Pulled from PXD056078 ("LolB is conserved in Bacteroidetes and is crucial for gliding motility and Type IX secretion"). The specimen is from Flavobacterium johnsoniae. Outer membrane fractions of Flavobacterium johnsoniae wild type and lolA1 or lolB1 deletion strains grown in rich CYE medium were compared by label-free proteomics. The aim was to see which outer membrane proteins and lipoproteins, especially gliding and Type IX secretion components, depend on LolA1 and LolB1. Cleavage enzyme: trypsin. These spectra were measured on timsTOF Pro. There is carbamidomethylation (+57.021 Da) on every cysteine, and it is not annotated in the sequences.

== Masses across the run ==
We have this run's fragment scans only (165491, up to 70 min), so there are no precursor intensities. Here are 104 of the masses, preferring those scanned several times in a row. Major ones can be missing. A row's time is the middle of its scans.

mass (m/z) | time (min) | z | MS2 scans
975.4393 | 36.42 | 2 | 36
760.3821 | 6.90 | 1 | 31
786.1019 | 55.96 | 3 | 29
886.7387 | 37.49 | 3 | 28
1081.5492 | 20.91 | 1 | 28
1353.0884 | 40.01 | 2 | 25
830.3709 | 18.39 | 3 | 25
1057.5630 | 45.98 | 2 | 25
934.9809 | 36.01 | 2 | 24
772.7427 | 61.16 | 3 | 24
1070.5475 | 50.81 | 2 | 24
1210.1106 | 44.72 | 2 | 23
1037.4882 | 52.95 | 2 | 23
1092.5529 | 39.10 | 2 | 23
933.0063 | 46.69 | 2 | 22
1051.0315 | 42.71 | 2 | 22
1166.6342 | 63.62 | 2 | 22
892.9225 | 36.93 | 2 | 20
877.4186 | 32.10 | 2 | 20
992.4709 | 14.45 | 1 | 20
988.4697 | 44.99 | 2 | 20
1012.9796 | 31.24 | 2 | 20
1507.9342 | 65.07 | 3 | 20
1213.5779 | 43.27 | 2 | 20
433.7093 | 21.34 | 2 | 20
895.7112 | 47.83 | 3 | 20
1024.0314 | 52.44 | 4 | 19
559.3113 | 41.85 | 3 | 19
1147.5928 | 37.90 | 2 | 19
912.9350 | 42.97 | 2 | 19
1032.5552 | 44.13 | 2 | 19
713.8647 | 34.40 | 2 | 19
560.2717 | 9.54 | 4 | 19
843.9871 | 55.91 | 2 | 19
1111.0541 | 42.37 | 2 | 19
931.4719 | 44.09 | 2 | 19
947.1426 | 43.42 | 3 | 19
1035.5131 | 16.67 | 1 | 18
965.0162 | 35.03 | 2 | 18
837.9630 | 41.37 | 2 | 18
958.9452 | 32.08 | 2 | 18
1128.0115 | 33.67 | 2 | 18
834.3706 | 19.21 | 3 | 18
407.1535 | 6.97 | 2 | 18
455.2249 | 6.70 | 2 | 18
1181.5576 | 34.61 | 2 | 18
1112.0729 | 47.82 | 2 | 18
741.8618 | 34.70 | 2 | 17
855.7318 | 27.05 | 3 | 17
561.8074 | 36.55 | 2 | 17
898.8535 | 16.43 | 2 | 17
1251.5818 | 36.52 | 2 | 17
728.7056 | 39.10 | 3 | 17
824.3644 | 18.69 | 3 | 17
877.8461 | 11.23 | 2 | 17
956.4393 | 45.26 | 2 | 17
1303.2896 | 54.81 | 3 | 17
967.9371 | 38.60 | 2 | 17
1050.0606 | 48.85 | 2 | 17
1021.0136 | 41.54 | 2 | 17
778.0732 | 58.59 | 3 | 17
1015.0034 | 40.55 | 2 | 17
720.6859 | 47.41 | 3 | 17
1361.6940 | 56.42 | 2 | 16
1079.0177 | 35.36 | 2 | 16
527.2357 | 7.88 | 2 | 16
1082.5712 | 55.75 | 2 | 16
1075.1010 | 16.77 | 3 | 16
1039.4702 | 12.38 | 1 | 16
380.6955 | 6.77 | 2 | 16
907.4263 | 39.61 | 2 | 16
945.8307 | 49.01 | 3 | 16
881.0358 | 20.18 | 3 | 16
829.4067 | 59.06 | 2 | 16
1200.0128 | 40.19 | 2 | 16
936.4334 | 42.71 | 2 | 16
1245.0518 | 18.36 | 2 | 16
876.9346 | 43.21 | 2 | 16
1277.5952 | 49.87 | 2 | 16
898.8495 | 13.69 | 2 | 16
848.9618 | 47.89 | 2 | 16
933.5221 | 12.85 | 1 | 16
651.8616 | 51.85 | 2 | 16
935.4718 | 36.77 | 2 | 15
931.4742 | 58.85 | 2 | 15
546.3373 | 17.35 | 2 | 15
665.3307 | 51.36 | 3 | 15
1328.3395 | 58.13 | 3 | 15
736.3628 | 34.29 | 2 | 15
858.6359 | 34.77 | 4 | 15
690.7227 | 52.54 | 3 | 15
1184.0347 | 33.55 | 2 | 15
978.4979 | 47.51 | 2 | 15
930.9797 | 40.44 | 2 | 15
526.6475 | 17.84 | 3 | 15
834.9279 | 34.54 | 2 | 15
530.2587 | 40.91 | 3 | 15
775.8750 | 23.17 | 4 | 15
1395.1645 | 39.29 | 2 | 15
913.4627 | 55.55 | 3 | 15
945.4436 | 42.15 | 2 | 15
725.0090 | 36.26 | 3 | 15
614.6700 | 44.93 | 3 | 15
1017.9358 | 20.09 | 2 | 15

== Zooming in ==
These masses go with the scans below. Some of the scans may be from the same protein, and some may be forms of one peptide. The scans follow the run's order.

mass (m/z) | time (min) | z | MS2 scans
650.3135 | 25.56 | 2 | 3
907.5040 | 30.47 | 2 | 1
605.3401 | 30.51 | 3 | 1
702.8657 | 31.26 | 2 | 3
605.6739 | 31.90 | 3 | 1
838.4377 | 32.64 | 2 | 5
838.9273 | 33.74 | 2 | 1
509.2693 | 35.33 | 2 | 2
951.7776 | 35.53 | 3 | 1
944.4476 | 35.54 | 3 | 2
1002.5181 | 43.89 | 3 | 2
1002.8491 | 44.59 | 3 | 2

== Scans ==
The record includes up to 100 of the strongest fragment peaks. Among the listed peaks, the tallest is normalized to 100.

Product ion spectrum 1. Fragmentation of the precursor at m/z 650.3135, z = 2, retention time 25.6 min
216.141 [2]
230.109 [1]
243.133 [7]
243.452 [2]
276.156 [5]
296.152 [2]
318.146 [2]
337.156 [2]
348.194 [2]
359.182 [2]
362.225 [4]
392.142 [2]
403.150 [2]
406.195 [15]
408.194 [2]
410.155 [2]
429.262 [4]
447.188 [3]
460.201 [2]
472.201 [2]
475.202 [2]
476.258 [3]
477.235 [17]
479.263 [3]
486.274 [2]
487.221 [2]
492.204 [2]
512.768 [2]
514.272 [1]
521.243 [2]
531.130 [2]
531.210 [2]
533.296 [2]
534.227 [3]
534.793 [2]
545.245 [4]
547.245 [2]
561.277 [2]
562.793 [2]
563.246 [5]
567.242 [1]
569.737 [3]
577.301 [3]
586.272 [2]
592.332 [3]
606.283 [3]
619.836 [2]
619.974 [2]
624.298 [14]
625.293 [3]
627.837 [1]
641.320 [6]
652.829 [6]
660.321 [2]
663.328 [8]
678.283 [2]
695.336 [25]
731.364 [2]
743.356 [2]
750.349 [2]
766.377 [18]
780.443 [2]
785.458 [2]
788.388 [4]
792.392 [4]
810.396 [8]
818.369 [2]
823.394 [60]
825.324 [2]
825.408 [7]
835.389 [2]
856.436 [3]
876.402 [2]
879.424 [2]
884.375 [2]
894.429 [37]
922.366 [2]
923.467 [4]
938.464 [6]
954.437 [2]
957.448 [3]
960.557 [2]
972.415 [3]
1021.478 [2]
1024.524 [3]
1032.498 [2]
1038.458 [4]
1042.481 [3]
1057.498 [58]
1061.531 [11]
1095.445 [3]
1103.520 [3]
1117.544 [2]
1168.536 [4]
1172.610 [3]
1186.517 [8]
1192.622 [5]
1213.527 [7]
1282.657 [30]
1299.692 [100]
Leading candidate: IEYAGAAFNSEK
Confidence in the match: near certain, 99%
From: Hypothetical lipoprotein (Fjoh_0546, A5FMJ3)
Identified fragments:
ion	m/z
b2	243.133
y2	276.156
b3	406.195
y4-NH3	460.201
b4	477.235
y5-H2O	606.283
y5	624.298
precursor-H2O++	641.320
y6	695.336
y7	766.377
b8	823.394
y9	894.429
y10	1057.498
y11-H2O	1168.536
y11	1186.517
Likely co-fragmented peptide: KFTLFADDKSK/2 at m/z 650.35, with y6 663.328, y7 810.396, b8 938.464, y9 1024.524

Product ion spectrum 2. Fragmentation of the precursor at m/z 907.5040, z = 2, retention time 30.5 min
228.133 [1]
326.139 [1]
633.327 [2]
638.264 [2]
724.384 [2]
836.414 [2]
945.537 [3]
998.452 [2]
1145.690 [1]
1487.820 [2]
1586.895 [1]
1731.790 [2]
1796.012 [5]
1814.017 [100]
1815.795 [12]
Leading candidate: INVNGTAAKPVIMTASVK
Confidence in the match: toss-up, 60%
From: Hypothetical lipoprotein (Fjoh_0546, A5FMJ3), if the peptide is right
Identified fragments:
ion	m/z
b2	228.133
y9	945.537
y15	1487.820
y16	1586.895
precursor	1814.017

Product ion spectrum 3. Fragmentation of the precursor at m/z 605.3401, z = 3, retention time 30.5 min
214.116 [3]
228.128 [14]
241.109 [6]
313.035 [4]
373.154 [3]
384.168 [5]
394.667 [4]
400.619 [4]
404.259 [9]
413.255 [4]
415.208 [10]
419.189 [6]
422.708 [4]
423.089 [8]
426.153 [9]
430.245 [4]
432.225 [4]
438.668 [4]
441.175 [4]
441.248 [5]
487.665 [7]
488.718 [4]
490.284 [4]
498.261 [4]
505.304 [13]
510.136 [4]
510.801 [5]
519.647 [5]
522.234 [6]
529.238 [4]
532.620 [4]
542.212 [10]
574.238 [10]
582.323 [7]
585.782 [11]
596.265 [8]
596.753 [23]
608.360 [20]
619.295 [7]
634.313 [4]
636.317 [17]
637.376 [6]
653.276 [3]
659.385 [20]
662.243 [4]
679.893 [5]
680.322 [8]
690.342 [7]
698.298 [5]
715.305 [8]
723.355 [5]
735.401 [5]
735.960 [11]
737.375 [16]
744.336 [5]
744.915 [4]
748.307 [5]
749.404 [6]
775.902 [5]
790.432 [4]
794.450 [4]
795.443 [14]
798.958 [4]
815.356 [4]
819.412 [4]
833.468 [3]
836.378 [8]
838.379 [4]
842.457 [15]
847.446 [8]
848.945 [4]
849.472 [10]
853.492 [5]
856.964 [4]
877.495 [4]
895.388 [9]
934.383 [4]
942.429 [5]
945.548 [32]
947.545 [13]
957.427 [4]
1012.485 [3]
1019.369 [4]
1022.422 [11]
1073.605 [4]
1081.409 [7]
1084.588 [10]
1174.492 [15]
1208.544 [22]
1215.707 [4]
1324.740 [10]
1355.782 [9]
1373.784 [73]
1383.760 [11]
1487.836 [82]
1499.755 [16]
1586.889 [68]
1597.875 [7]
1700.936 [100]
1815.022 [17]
Leading candidate: INVNGTAAKPVIMTASVK
Confidence in the match: very likely, 90%
From: Hypothetical lipoprotein (Fjoh_0546, A5FMJ3)
Identified fragments:
ion	m/z
b4	441.248
b5	498.261
y5	505.304
y12++	608.360
y15-H2O++	735.401
y17-NH3++	842.457
y9	945.548
y12	1215.707
y14-H2O	1355.782
y14	1373.784
y15	1487.836
y16	1586.889
y17	1700.936

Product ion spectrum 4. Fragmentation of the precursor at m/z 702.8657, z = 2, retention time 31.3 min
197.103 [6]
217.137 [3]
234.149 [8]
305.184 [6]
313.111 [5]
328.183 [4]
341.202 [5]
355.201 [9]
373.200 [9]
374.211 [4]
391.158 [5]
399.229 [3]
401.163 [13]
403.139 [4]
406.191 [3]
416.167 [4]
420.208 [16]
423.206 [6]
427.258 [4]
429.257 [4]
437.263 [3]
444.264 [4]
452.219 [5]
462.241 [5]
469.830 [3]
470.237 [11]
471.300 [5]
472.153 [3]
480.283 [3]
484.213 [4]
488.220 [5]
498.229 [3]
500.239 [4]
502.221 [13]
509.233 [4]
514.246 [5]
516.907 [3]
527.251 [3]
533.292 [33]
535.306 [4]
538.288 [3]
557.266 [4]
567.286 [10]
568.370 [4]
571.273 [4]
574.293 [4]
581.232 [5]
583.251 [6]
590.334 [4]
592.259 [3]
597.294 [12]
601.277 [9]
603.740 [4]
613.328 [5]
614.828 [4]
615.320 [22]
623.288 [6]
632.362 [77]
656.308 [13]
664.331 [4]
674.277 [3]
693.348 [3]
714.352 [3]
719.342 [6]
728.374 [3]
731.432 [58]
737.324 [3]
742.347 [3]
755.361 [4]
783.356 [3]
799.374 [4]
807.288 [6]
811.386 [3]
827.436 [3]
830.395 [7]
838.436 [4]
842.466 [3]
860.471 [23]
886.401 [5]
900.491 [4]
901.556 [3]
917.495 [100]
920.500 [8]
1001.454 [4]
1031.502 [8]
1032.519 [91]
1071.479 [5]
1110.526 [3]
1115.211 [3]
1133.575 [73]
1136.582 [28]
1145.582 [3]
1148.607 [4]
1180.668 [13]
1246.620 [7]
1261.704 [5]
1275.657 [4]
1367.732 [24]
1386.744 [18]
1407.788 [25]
Leading candidate: GTITDGEVVLDASK
Confidence in the match: near certain, 99%
From: Hypothetical lipoprotein (Fjoh_0546, A5FMJ3)
Identified fragments:
ion	m/z
y2	234.149
y3	305.184
b4-H2O	355.201
y4	420.208
internal VVLD	427.258
b6-H2O	527.251
y5	533.292
y11++	567.286
y12-H2O++	614.828
y12-NH3++	615.320
y6	632.362
y7	731.432
b8-H2O	755.361
y8-H2O	842.466
y8	860.471
y9	917.495
y10	1032.519
y11	1133.575

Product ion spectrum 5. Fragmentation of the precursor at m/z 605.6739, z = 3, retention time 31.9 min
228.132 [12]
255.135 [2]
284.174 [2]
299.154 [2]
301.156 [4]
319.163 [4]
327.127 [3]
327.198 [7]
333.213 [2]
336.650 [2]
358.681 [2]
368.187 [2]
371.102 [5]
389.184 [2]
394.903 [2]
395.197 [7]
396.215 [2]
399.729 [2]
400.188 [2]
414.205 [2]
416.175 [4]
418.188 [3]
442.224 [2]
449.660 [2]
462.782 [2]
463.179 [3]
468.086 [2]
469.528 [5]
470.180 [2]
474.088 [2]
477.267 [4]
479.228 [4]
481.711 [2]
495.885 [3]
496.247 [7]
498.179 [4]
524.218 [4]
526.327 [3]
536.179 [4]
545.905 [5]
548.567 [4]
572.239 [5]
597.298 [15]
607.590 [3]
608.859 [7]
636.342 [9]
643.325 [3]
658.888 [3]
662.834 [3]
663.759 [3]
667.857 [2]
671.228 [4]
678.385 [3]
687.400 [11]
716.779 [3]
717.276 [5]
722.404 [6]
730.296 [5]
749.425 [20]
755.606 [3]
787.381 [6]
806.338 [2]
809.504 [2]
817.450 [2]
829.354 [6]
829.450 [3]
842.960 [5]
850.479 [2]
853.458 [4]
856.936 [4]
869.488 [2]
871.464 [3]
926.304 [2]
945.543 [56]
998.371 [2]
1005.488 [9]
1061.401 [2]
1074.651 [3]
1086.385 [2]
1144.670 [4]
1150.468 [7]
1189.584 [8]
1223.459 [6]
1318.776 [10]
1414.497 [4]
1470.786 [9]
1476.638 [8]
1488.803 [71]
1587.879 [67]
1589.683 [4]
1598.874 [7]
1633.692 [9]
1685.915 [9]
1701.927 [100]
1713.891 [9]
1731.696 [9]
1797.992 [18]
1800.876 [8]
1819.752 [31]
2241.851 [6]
Relative to scan 3, the neutral mass is about 1.00 Da heavier. Recurring here: scan 3's y9. Moved by the same mass: that scan's y16 to 1587.879, y17 to 1701.927.
Leading candidate: INVN(deam)GTAAKPVIMTASVK
Confidence in the match: near certain, 98%
From: Hypothetical lipoprotein (Fjoh_0546, A5FMJ3)
Identified fragments:
ion	m/z
b2	228.132
b3	327.198
y3	333.213
b4	442.224
y6	636.342
y13++	658.888
y14-H2O++	678.385
y14++	687.400
y7	749.425
y17-NH3++	842.960
b9-NH3	853.458
y9	945.543
y11	1144.670
y15-H2O	1470.786
y15	1488.803
y16	1587.879
y17	1701.927

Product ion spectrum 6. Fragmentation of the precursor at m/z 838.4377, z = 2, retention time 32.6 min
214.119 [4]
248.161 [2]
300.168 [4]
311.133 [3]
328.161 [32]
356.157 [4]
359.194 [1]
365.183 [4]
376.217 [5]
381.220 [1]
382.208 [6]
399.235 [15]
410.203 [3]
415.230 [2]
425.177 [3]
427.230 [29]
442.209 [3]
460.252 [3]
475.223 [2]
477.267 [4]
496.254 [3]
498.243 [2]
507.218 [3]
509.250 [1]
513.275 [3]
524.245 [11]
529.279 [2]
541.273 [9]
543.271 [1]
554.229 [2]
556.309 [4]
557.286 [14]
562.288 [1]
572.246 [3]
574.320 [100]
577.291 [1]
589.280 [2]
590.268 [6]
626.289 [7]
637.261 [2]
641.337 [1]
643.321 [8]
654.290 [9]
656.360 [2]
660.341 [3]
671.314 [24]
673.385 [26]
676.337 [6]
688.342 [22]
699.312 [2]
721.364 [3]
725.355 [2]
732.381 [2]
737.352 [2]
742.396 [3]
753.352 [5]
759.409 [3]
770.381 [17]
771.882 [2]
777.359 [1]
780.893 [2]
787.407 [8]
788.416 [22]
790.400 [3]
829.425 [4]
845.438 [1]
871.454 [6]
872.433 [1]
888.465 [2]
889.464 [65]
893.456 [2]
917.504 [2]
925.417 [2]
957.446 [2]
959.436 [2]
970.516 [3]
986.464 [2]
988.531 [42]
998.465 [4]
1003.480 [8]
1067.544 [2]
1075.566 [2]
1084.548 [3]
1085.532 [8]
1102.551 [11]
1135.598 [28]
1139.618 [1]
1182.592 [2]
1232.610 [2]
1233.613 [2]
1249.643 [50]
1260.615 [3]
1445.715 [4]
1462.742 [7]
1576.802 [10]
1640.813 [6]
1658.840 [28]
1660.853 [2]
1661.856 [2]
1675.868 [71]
Leading candidate: VNNVNFVTDVPTQTK
Confidence in the match: near certain, 99%
From: Hypothetical lipoprotein (Fjoh_0546, A5FMJ3)
Identified fragments:
ion	m/z
b2	214.119
y2	248.161
a3	300.168
b3-NH3	311.133
b3	328.161
y3-NH3	359.194
y3	376.217
a4	399.235
b4-NH3	410.203
b4	427.230
internal VNFV	460.252
y4	477.267
a5	513.275
b5-NH3	524.245
b5	541.273
y5-H2O	556.309
y5	574.320
y6-NH3	656.360
b6-NH3	671.314
y6	673.385
b6	688.342
b7-NH3	770.381
b7	787.407
y7	788.416
precursor-H2O++	829.425
y8-H2O	871.454
y8-NH3	872.433
b8	888.465
y8	889.464
y9-H2O	970.516
b9-NH3	986.464
y9	988.531
b9	1003.480
b10-H2O	1084.548
b10-NH3	1085.532
b10	1102.551
y10	1135.598
y11-NH3	1232.610
y11-NH3 M+1	1233.613
y11	1249.643
y13-NH3	1445.715
y13	1462.742
y14	1576.802
precursor	1675.868

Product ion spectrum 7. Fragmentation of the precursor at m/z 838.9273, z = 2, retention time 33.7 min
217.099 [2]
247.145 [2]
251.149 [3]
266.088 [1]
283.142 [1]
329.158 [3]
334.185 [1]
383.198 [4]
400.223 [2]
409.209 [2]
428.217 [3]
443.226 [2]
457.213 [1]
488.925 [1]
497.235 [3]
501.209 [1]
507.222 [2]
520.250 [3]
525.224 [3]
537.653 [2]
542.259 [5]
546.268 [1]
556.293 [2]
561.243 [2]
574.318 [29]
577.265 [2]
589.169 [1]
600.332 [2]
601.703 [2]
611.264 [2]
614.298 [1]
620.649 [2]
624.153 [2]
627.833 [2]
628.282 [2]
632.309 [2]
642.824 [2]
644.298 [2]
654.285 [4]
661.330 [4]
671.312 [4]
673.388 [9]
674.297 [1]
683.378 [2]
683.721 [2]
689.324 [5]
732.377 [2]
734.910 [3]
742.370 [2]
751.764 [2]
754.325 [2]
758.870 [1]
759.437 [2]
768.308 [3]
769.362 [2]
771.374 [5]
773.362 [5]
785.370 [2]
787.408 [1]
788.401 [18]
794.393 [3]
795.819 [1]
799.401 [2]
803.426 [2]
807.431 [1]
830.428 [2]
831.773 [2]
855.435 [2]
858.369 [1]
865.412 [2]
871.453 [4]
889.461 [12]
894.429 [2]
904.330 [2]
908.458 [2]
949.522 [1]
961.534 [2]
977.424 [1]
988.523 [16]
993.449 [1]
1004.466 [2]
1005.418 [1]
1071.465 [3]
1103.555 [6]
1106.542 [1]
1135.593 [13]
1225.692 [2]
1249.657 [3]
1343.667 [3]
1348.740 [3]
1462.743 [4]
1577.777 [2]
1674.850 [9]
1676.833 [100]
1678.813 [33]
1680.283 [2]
Relative to scan 6, the neutral mass is about 0.98 Da heavier. Shared peaks include scan 6's y5, y6, y8, y9, y10, y11 and y13. Shifted by that mass: that scan's b4 to 428.217, b5 to 542.259, b6 to 689.324, b7 to 788.401, b9 to 1004.466.
Leading candidate: VN(deam)NVNFVTDVPTQTK
Confidence in the match: very likely, 90%
Not ruled out: VNN(deam)VNFVTDVPTQTK, long shot, 5%
From: Hypothetical lipoprotein (Fjoh_0546, A5FMJ3)
Identified fragments under the best match:
ion	m/z
b4	428.217
b5-NH3	525.224
b5	542.259
y5	574.318
a6	661.330
b6-H2O	671.312
y6	673.388
b6	689.324
b7-NH3	771.374
b7	788.401
precursor-NH3++	830.428
y8-H2O	871.453
y8	889.461
y9	988.523
b9	1004.466
b10	1103.555
y10	1135.593
y11	1249.657
y13	1462.743
y14	1577.777

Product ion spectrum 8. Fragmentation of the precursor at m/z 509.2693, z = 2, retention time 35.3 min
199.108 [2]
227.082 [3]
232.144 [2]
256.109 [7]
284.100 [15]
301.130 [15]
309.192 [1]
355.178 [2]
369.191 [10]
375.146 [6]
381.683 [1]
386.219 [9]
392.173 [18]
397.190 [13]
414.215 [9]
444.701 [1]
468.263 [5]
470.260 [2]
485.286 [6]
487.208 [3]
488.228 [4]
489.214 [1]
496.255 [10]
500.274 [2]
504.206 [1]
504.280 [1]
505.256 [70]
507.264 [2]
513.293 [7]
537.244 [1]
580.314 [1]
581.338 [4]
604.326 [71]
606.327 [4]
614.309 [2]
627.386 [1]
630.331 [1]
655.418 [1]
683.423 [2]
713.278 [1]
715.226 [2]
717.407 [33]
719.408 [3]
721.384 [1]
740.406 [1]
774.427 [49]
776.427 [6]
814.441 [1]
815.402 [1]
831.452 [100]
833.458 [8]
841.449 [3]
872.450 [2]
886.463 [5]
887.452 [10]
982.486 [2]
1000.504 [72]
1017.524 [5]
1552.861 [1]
Leading candidate: WGGLVICGR
Confidence in the match: near certain, 99%
From: Hypothetical lipoprotein (Fjoh_0546, A5FMJ3)
Identified fragments:
ion	m/z
y2	232.144
b3	301.130
y3-NH3	375.146
a4	386.219
y3	392.173
b4	414.215
y4-NH3	488.228
y4	505.256
y5	604.326
y6	717.407
y7	774.427
y8	831.452

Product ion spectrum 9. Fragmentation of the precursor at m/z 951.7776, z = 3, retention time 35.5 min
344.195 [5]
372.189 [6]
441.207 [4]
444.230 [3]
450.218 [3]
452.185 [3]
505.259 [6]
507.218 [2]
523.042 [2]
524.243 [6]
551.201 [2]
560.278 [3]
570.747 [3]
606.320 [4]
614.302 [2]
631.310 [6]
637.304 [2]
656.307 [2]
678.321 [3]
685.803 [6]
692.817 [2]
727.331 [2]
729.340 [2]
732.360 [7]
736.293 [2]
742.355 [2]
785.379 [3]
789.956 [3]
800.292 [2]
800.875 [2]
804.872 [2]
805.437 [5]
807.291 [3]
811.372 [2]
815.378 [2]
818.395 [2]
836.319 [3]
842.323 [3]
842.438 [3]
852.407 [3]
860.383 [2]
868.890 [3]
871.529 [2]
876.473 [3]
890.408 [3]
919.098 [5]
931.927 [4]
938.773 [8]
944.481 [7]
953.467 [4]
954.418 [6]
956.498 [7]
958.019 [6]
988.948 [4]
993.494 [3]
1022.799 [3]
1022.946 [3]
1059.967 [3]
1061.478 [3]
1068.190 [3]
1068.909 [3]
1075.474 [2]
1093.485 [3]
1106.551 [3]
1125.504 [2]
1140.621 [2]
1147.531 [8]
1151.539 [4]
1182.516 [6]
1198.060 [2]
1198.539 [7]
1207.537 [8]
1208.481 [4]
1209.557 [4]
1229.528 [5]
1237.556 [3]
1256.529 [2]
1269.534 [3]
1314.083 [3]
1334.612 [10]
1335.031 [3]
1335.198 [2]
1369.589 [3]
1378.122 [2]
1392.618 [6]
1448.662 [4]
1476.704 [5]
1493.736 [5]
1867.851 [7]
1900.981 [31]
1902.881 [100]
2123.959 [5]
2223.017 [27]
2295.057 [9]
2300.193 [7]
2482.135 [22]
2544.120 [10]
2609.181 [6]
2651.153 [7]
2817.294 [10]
Leading candidate: VSGGASTATSEVAELTYGGTNSADNSGSIK with a sodium ion in place of a proton (+21.982 Da); the site is not settled
Confidence in the match: toss-up, 40%
From: Hypothetical lipoprotein (Fjoh_0546, A5FMJ3), if the peptide is right
Identified fragments:
ion	m/z
a5	344.195
b5	372.189
b6-H2O	441.207
b7	560.278
b8	631.310
y14++	685.803
y15-H2O++	727.331
b9	732.360
y19++	953.467
y21++	1061.478
y23++	1147.531
y24++	1198.060
y13	1207.537
b14	1269.534
y22	2223.017
y25	2482.135

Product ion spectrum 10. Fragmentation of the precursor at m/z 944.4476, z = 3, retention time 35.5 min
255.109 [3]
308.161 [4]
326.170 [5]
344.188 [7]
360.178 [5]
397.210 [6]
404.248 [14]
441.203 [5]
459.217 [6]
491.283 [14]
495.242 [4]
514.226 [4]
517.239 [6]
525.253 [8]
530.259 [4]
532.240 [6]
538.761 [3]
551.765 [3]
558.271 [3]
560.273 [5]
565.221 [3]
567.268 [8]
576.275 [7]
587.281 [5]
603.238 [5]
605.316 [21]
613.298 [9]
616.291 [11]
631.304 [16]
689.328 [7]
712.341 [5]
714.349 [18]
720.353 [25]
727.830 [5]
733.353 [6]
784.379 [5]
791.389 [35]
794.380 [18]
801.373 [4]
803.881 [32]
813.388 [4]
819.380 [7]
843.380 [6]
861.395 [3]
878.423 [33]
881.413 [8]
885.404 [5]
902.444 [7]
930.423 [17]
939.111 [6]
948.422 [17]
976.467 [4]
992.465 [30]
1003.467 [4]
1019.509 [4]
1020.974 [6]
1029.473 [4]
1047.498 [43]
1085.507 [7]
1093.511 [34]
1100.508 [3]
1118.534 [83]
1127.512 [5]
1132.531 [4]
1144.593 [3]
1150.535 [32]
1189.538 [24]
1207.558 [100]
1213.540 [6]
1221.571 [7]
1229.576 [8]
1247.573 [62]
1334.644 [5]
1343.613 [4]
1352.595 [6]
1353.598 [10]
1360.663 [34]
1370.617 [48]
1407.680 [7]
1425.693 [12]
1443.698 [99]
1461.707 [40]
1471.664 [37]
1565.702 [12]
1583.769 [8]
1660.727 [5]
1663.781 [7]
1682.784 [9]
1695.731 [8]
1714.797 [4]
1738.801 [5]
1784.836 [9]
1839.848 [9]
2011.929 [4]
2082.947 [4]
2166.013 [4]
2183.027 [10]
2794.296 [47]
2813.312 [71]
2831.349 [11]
Leading candidate: VSGGASTATSEVAELTYGGTNSADNSGSIK
Confidence in the match: near certain, 99%
From: Hypothetical lipoprotein (Fjoh_0546, A5FMJ3)
Identified fragments:
ion	m/z
y4	404.248
b6-H2O	441.203
b6	459.217
y5	491.283
b7	560.273
y6	605.316
b8-H2O	613.298
b8	631.304
b9-H2O	714.349
y7	720.353
y15-NH3++	727.830
y8	791.389
b10-H2O	801.373
b10	819.380
y9-NH3	861.395
y9	878.423
b11-H2O	930.423
b11	948.422
y10	992.465
b12-H2O	1029.473
b12	1047.498
y11	1093.511
b13-H2O	1100.508
b13	1118.534
y23-H2O++	1127.512
y12-H2O	1132.531
y12	1150.535
y13-H2O	1189.538
y13	1207.558
y25-H2O++	1221.571
b14-H2O	1229.576
b14	1247.573
y14-H2O	1352.595
y14-NH3	1353.598
b15	1360.663
y14	1370.617
b16-H2O	1443.698
b16	1461.707
y15	1471.664
b18-H2O	1663.781
b19	1738.801
y18	1784.836
b20	1839.848
y21-NH3	2082.947
y22-H2O	2183.027

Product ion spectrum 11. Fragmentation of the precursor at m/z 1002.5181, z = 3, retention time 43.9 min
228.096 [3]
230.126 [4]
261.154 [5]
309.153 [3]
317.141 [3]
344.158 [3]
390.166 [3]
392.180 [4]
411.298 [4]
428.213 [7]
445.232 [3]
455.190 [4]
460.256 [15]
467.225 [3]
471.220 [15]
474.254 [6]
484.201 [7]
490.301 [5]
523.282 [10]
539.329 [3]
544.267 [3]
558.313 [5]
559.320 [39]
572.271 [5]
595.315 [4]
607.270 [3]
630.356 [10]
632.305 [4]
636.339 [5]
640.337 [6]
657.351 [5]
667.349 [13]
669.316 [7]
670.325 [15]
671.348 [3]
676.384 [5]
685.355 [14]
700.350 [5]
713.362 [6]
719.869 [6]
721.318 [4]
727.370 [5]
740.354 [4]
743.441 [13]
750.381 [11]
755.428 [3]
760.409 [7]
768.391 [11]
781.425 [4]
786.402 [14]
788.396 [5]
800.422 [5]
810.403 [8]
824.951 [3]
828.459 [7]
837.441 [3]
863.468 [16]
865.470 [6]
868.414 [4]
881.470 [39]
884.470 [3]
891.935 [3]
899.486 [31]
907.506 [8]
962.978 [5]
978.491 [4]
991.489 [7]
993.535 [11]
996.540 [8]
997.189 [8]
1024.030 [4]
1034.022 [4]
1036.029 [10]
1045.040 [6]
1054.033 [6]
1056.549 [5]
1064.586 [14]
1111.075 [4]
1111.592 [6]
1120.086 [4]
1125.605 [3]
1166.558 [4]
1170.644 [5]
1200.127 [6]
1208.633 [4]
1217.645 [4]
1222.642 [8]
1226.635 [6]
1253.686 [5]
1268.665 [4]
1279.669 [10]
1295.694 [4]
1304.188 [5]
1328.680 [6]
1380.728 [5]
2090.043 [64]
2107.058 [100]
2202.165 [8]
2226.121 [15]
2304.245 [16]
Leading candidate: VENGATLTIPAGTTIEGTGGTASYIAVAQGGK
Confidence in the match: near certain, 99%
From: Hypothetical lipoprotein (Fjoh_0546, A5FMJ3)
Identified fragments:
ion	m/z
y3	261.154
internal NGAT	344.158
internal PAGTT	428.213
internal TTIE	445.232
y5	460.256
b5	471.220
y6	559.320
b6	572.271
y7	630.356
y14++	640.337
b7-H2O	667.349
b7	685.355
y8	743.441
b8-H2O	768.391
b8	786.402
b9-H2O	881.470
b9	899.486
y10	993.535
b10	996.540
y23-H2O++	1045.040
y23++	1054.033
y11	1064.586
b13-NH3	1208.633
y26++	1217.645
y13	1222.642
y14	1279.669
y15	1380.728
y23-NH3	2090.043
y23	2107.058
y24-H2O	2202.165

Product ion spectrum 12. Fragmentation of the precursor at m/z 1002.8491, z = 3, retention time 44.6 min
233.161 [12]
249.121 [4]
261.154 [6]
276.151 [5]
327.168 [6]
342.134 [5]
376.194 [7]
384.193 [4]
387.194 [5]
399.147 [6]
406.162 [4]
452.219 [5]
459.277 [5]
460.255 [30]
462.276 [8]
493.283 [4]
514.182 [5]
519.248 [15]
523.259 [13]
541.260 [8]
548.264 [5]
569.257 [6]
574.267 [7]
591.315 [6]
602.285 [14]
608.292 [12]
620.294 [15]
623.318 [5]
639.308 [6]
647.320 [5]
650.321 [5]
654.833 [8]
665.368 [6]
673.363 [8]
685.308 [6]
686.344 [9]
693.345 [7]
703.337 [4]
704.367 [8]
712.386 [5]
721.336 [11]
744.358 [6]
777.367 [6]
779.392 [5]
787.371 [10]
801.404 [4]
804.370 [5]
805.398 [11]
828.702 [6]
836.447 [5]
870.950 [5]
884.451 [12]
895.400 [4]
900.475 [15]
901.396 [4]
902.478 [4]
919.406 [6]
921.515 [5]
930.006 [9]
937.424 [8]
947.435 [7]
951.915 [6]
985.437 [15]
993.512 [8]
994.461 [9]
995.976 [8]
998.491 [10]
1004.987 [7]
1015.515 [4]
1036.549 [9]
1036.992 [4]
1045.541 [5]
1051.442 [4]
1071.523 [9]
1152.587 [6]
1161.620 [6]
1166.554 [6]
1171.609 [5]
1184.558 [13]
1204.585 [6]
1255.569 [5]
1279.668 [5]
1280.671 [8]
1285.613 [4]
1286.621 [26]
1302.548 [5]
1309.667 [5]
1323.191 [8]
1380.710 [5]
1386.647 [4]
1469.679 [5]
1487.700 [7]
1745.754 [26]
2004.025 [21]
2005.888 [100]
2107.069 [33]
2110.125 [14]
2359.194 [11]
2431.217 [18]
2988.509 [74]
Against scan 11, the neutral mass is about 0.99 Da heavier. Shared peaks include that scan's y3, y5, y14, y15 and y23. Shifted by that mass: that scan's b7 to 686.344, b9 to 900.475.
Leading candidate: VEN(deam)GATLTIPAGTTIEGTGGTASYIAVAQGGK
Confidence in the match: toss-up, 50%
From: Hypothetical lipoprotein (Fjoh_0546, A5FMJ3), if the peptide is right
Identified fragments:
ion	m/z
y3	261.154
y5	460.255
b7	686.344
b8	787.371
b9	900.475
y23-NH3++	1045.541
y25-NH3++	1152.587
y14	1279.668
y14 M+1	1280.671
b14-H2O	1309.667
y29-H2O++	1323.191
y15	1380.710
y23	2107.069
b25-H2O	2359.194
b26-NH3	2431.217

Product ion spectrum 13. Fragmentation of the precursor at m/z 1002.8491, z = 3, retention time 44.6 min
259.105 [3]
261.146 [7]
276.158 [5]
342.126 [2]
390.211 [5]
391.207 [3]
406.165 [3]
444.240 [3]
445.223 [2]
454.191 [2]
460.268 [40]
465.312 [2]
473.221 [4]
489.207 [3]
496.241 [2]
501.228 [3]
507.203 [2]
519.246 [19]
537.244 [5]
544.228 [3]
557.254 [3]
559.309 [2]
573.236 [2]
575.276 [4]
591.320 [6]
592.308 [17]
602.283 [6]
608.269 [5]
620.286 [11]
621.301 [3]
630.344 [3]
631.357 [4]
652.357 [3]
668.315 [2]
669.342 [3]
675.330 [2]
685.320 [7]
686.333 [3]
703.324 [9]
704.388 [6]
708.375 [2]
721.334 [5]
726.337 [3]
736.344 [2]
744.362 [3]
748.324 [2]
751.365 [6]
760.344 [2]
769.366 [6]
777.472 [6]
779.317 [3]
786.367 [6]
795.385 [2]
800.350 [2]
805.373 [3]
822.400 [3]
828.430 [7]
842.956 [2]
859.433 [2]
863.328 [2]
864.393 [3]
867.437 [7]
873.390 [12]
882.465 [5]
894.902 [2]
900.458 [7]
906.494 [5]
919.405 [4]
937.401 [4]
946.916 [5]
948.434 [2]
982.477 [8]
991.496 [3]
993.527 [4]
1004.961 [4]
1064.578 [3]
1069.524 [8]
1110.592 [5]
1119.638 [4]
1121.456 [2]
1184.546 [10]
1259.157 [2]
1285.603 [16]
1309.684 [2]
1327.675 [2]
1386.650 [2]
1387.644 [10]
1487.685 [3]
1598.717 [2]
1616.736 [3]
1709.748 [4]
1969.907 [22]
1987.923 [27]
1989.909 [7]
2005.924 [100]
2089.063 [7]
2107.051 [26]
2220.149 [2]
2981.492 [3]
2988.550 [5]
Relative to scan 11, the neutral mass is about 0.99 Da heavier. The peaks in common include that scan's y6, y7, y10, y11 and y23. Shifted by that mass: scan 11's b7 to 686.333.
Leading candidate: VEN(deam)GATLTIPAGTTIEGTGGTASYIAVAQGGK
Confidence in the match: likely, 80%
From: Hypothetical lipoprotein (Fjoh_0546, A5FMJ3), if the peptide is right
Identified fragments:
ion	m/z
b5-H2O	454.191
y6	559.309
y7	630.344
b7-H2O	668.315
b7	686.333
b8-H2O	769.366
b9-H2O	882.465
b9	900.458
y9	906.494
y10	993.527
y11	1064.578
y24++	1110.592
y27-H2O++	1259.157
b14-H2O	1309.684
b14	1327.675
y23-H2O	2089.063
y23	2107.051
y24	2220.149

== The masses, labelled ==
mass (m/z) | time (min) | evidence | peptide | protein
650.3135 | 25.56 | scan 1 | IEYAGAAFNSEK | Hypothetical lipoprotein (A5FMJ3)
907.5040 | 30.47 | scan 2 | INVNGTAAKPVIMTASVK (uncertain) | Hypothetical lipoprotein (A5FMJ3), if the peptide is right
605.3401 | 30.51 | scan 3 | INVNGTAAKPVIMTASVK | Hypothetical lipoprotein (A5FMJ3)
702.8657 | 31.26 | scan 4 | GTITDGEVVLDASK | Hypothetical lipoprotein (A5FMJ3)
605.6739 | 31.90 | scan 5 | INVN(deam)GTAAKPVIMTASVK | Hypothetical lipoprotein (A5FMJ3)
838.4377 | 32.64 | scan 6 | VNNVNFVTDVPTQTK | Hypothetical lipoprotein (A5FMJ3)
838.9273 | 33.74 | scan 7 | VN(deam)NVNFVTDVPTQTK (site uncertain) | Hypothetical lipoprotein (A5FMJ3)
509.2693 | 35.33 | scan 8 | WGGLVICGR | Hypothetical lipoprotein (A5FMJ3)
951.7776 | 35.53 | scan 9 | VSGGASTATSEVAELTYGGTNSADNSGSIK with a sodium ion in place of a proton (+21.982 Da); the site is not settled (only a guess) | Hypothetical lipoprotein (A5FMJ3), if the peptide is right
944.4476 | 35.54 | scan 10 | VSGGASTATSEVAELTYGGTNSADNSGSIK | Hypothetical lipoprotein (A5FMJ3)
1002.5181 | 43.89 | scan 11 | VENGATLTIPAGTTIEGTGGTASYIAVAQGGK | Hypothetical lipoprotein (A5FMJ3)
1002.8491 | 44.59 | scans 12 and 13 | VEN(deam)GATLTIPAGTTIEGTGGTASYIAVAQGGK (uncertain) | Hypothetical lipoprotein (A5FMJ3), if the peptide is right

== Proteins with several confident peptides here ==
- Scans 1, 3, 4, 5, 6, 7, 8, 10 and 11: 7 peptides of Hypothetical lipoprotein (Fjoh_0546, A5FMJ3). These scans cover residues 44-57, 67-116, 121-129, 135-164, 168-179 and 337-351 of its 392 residues. Scans 2, 9, 12 and 13 may belong here too.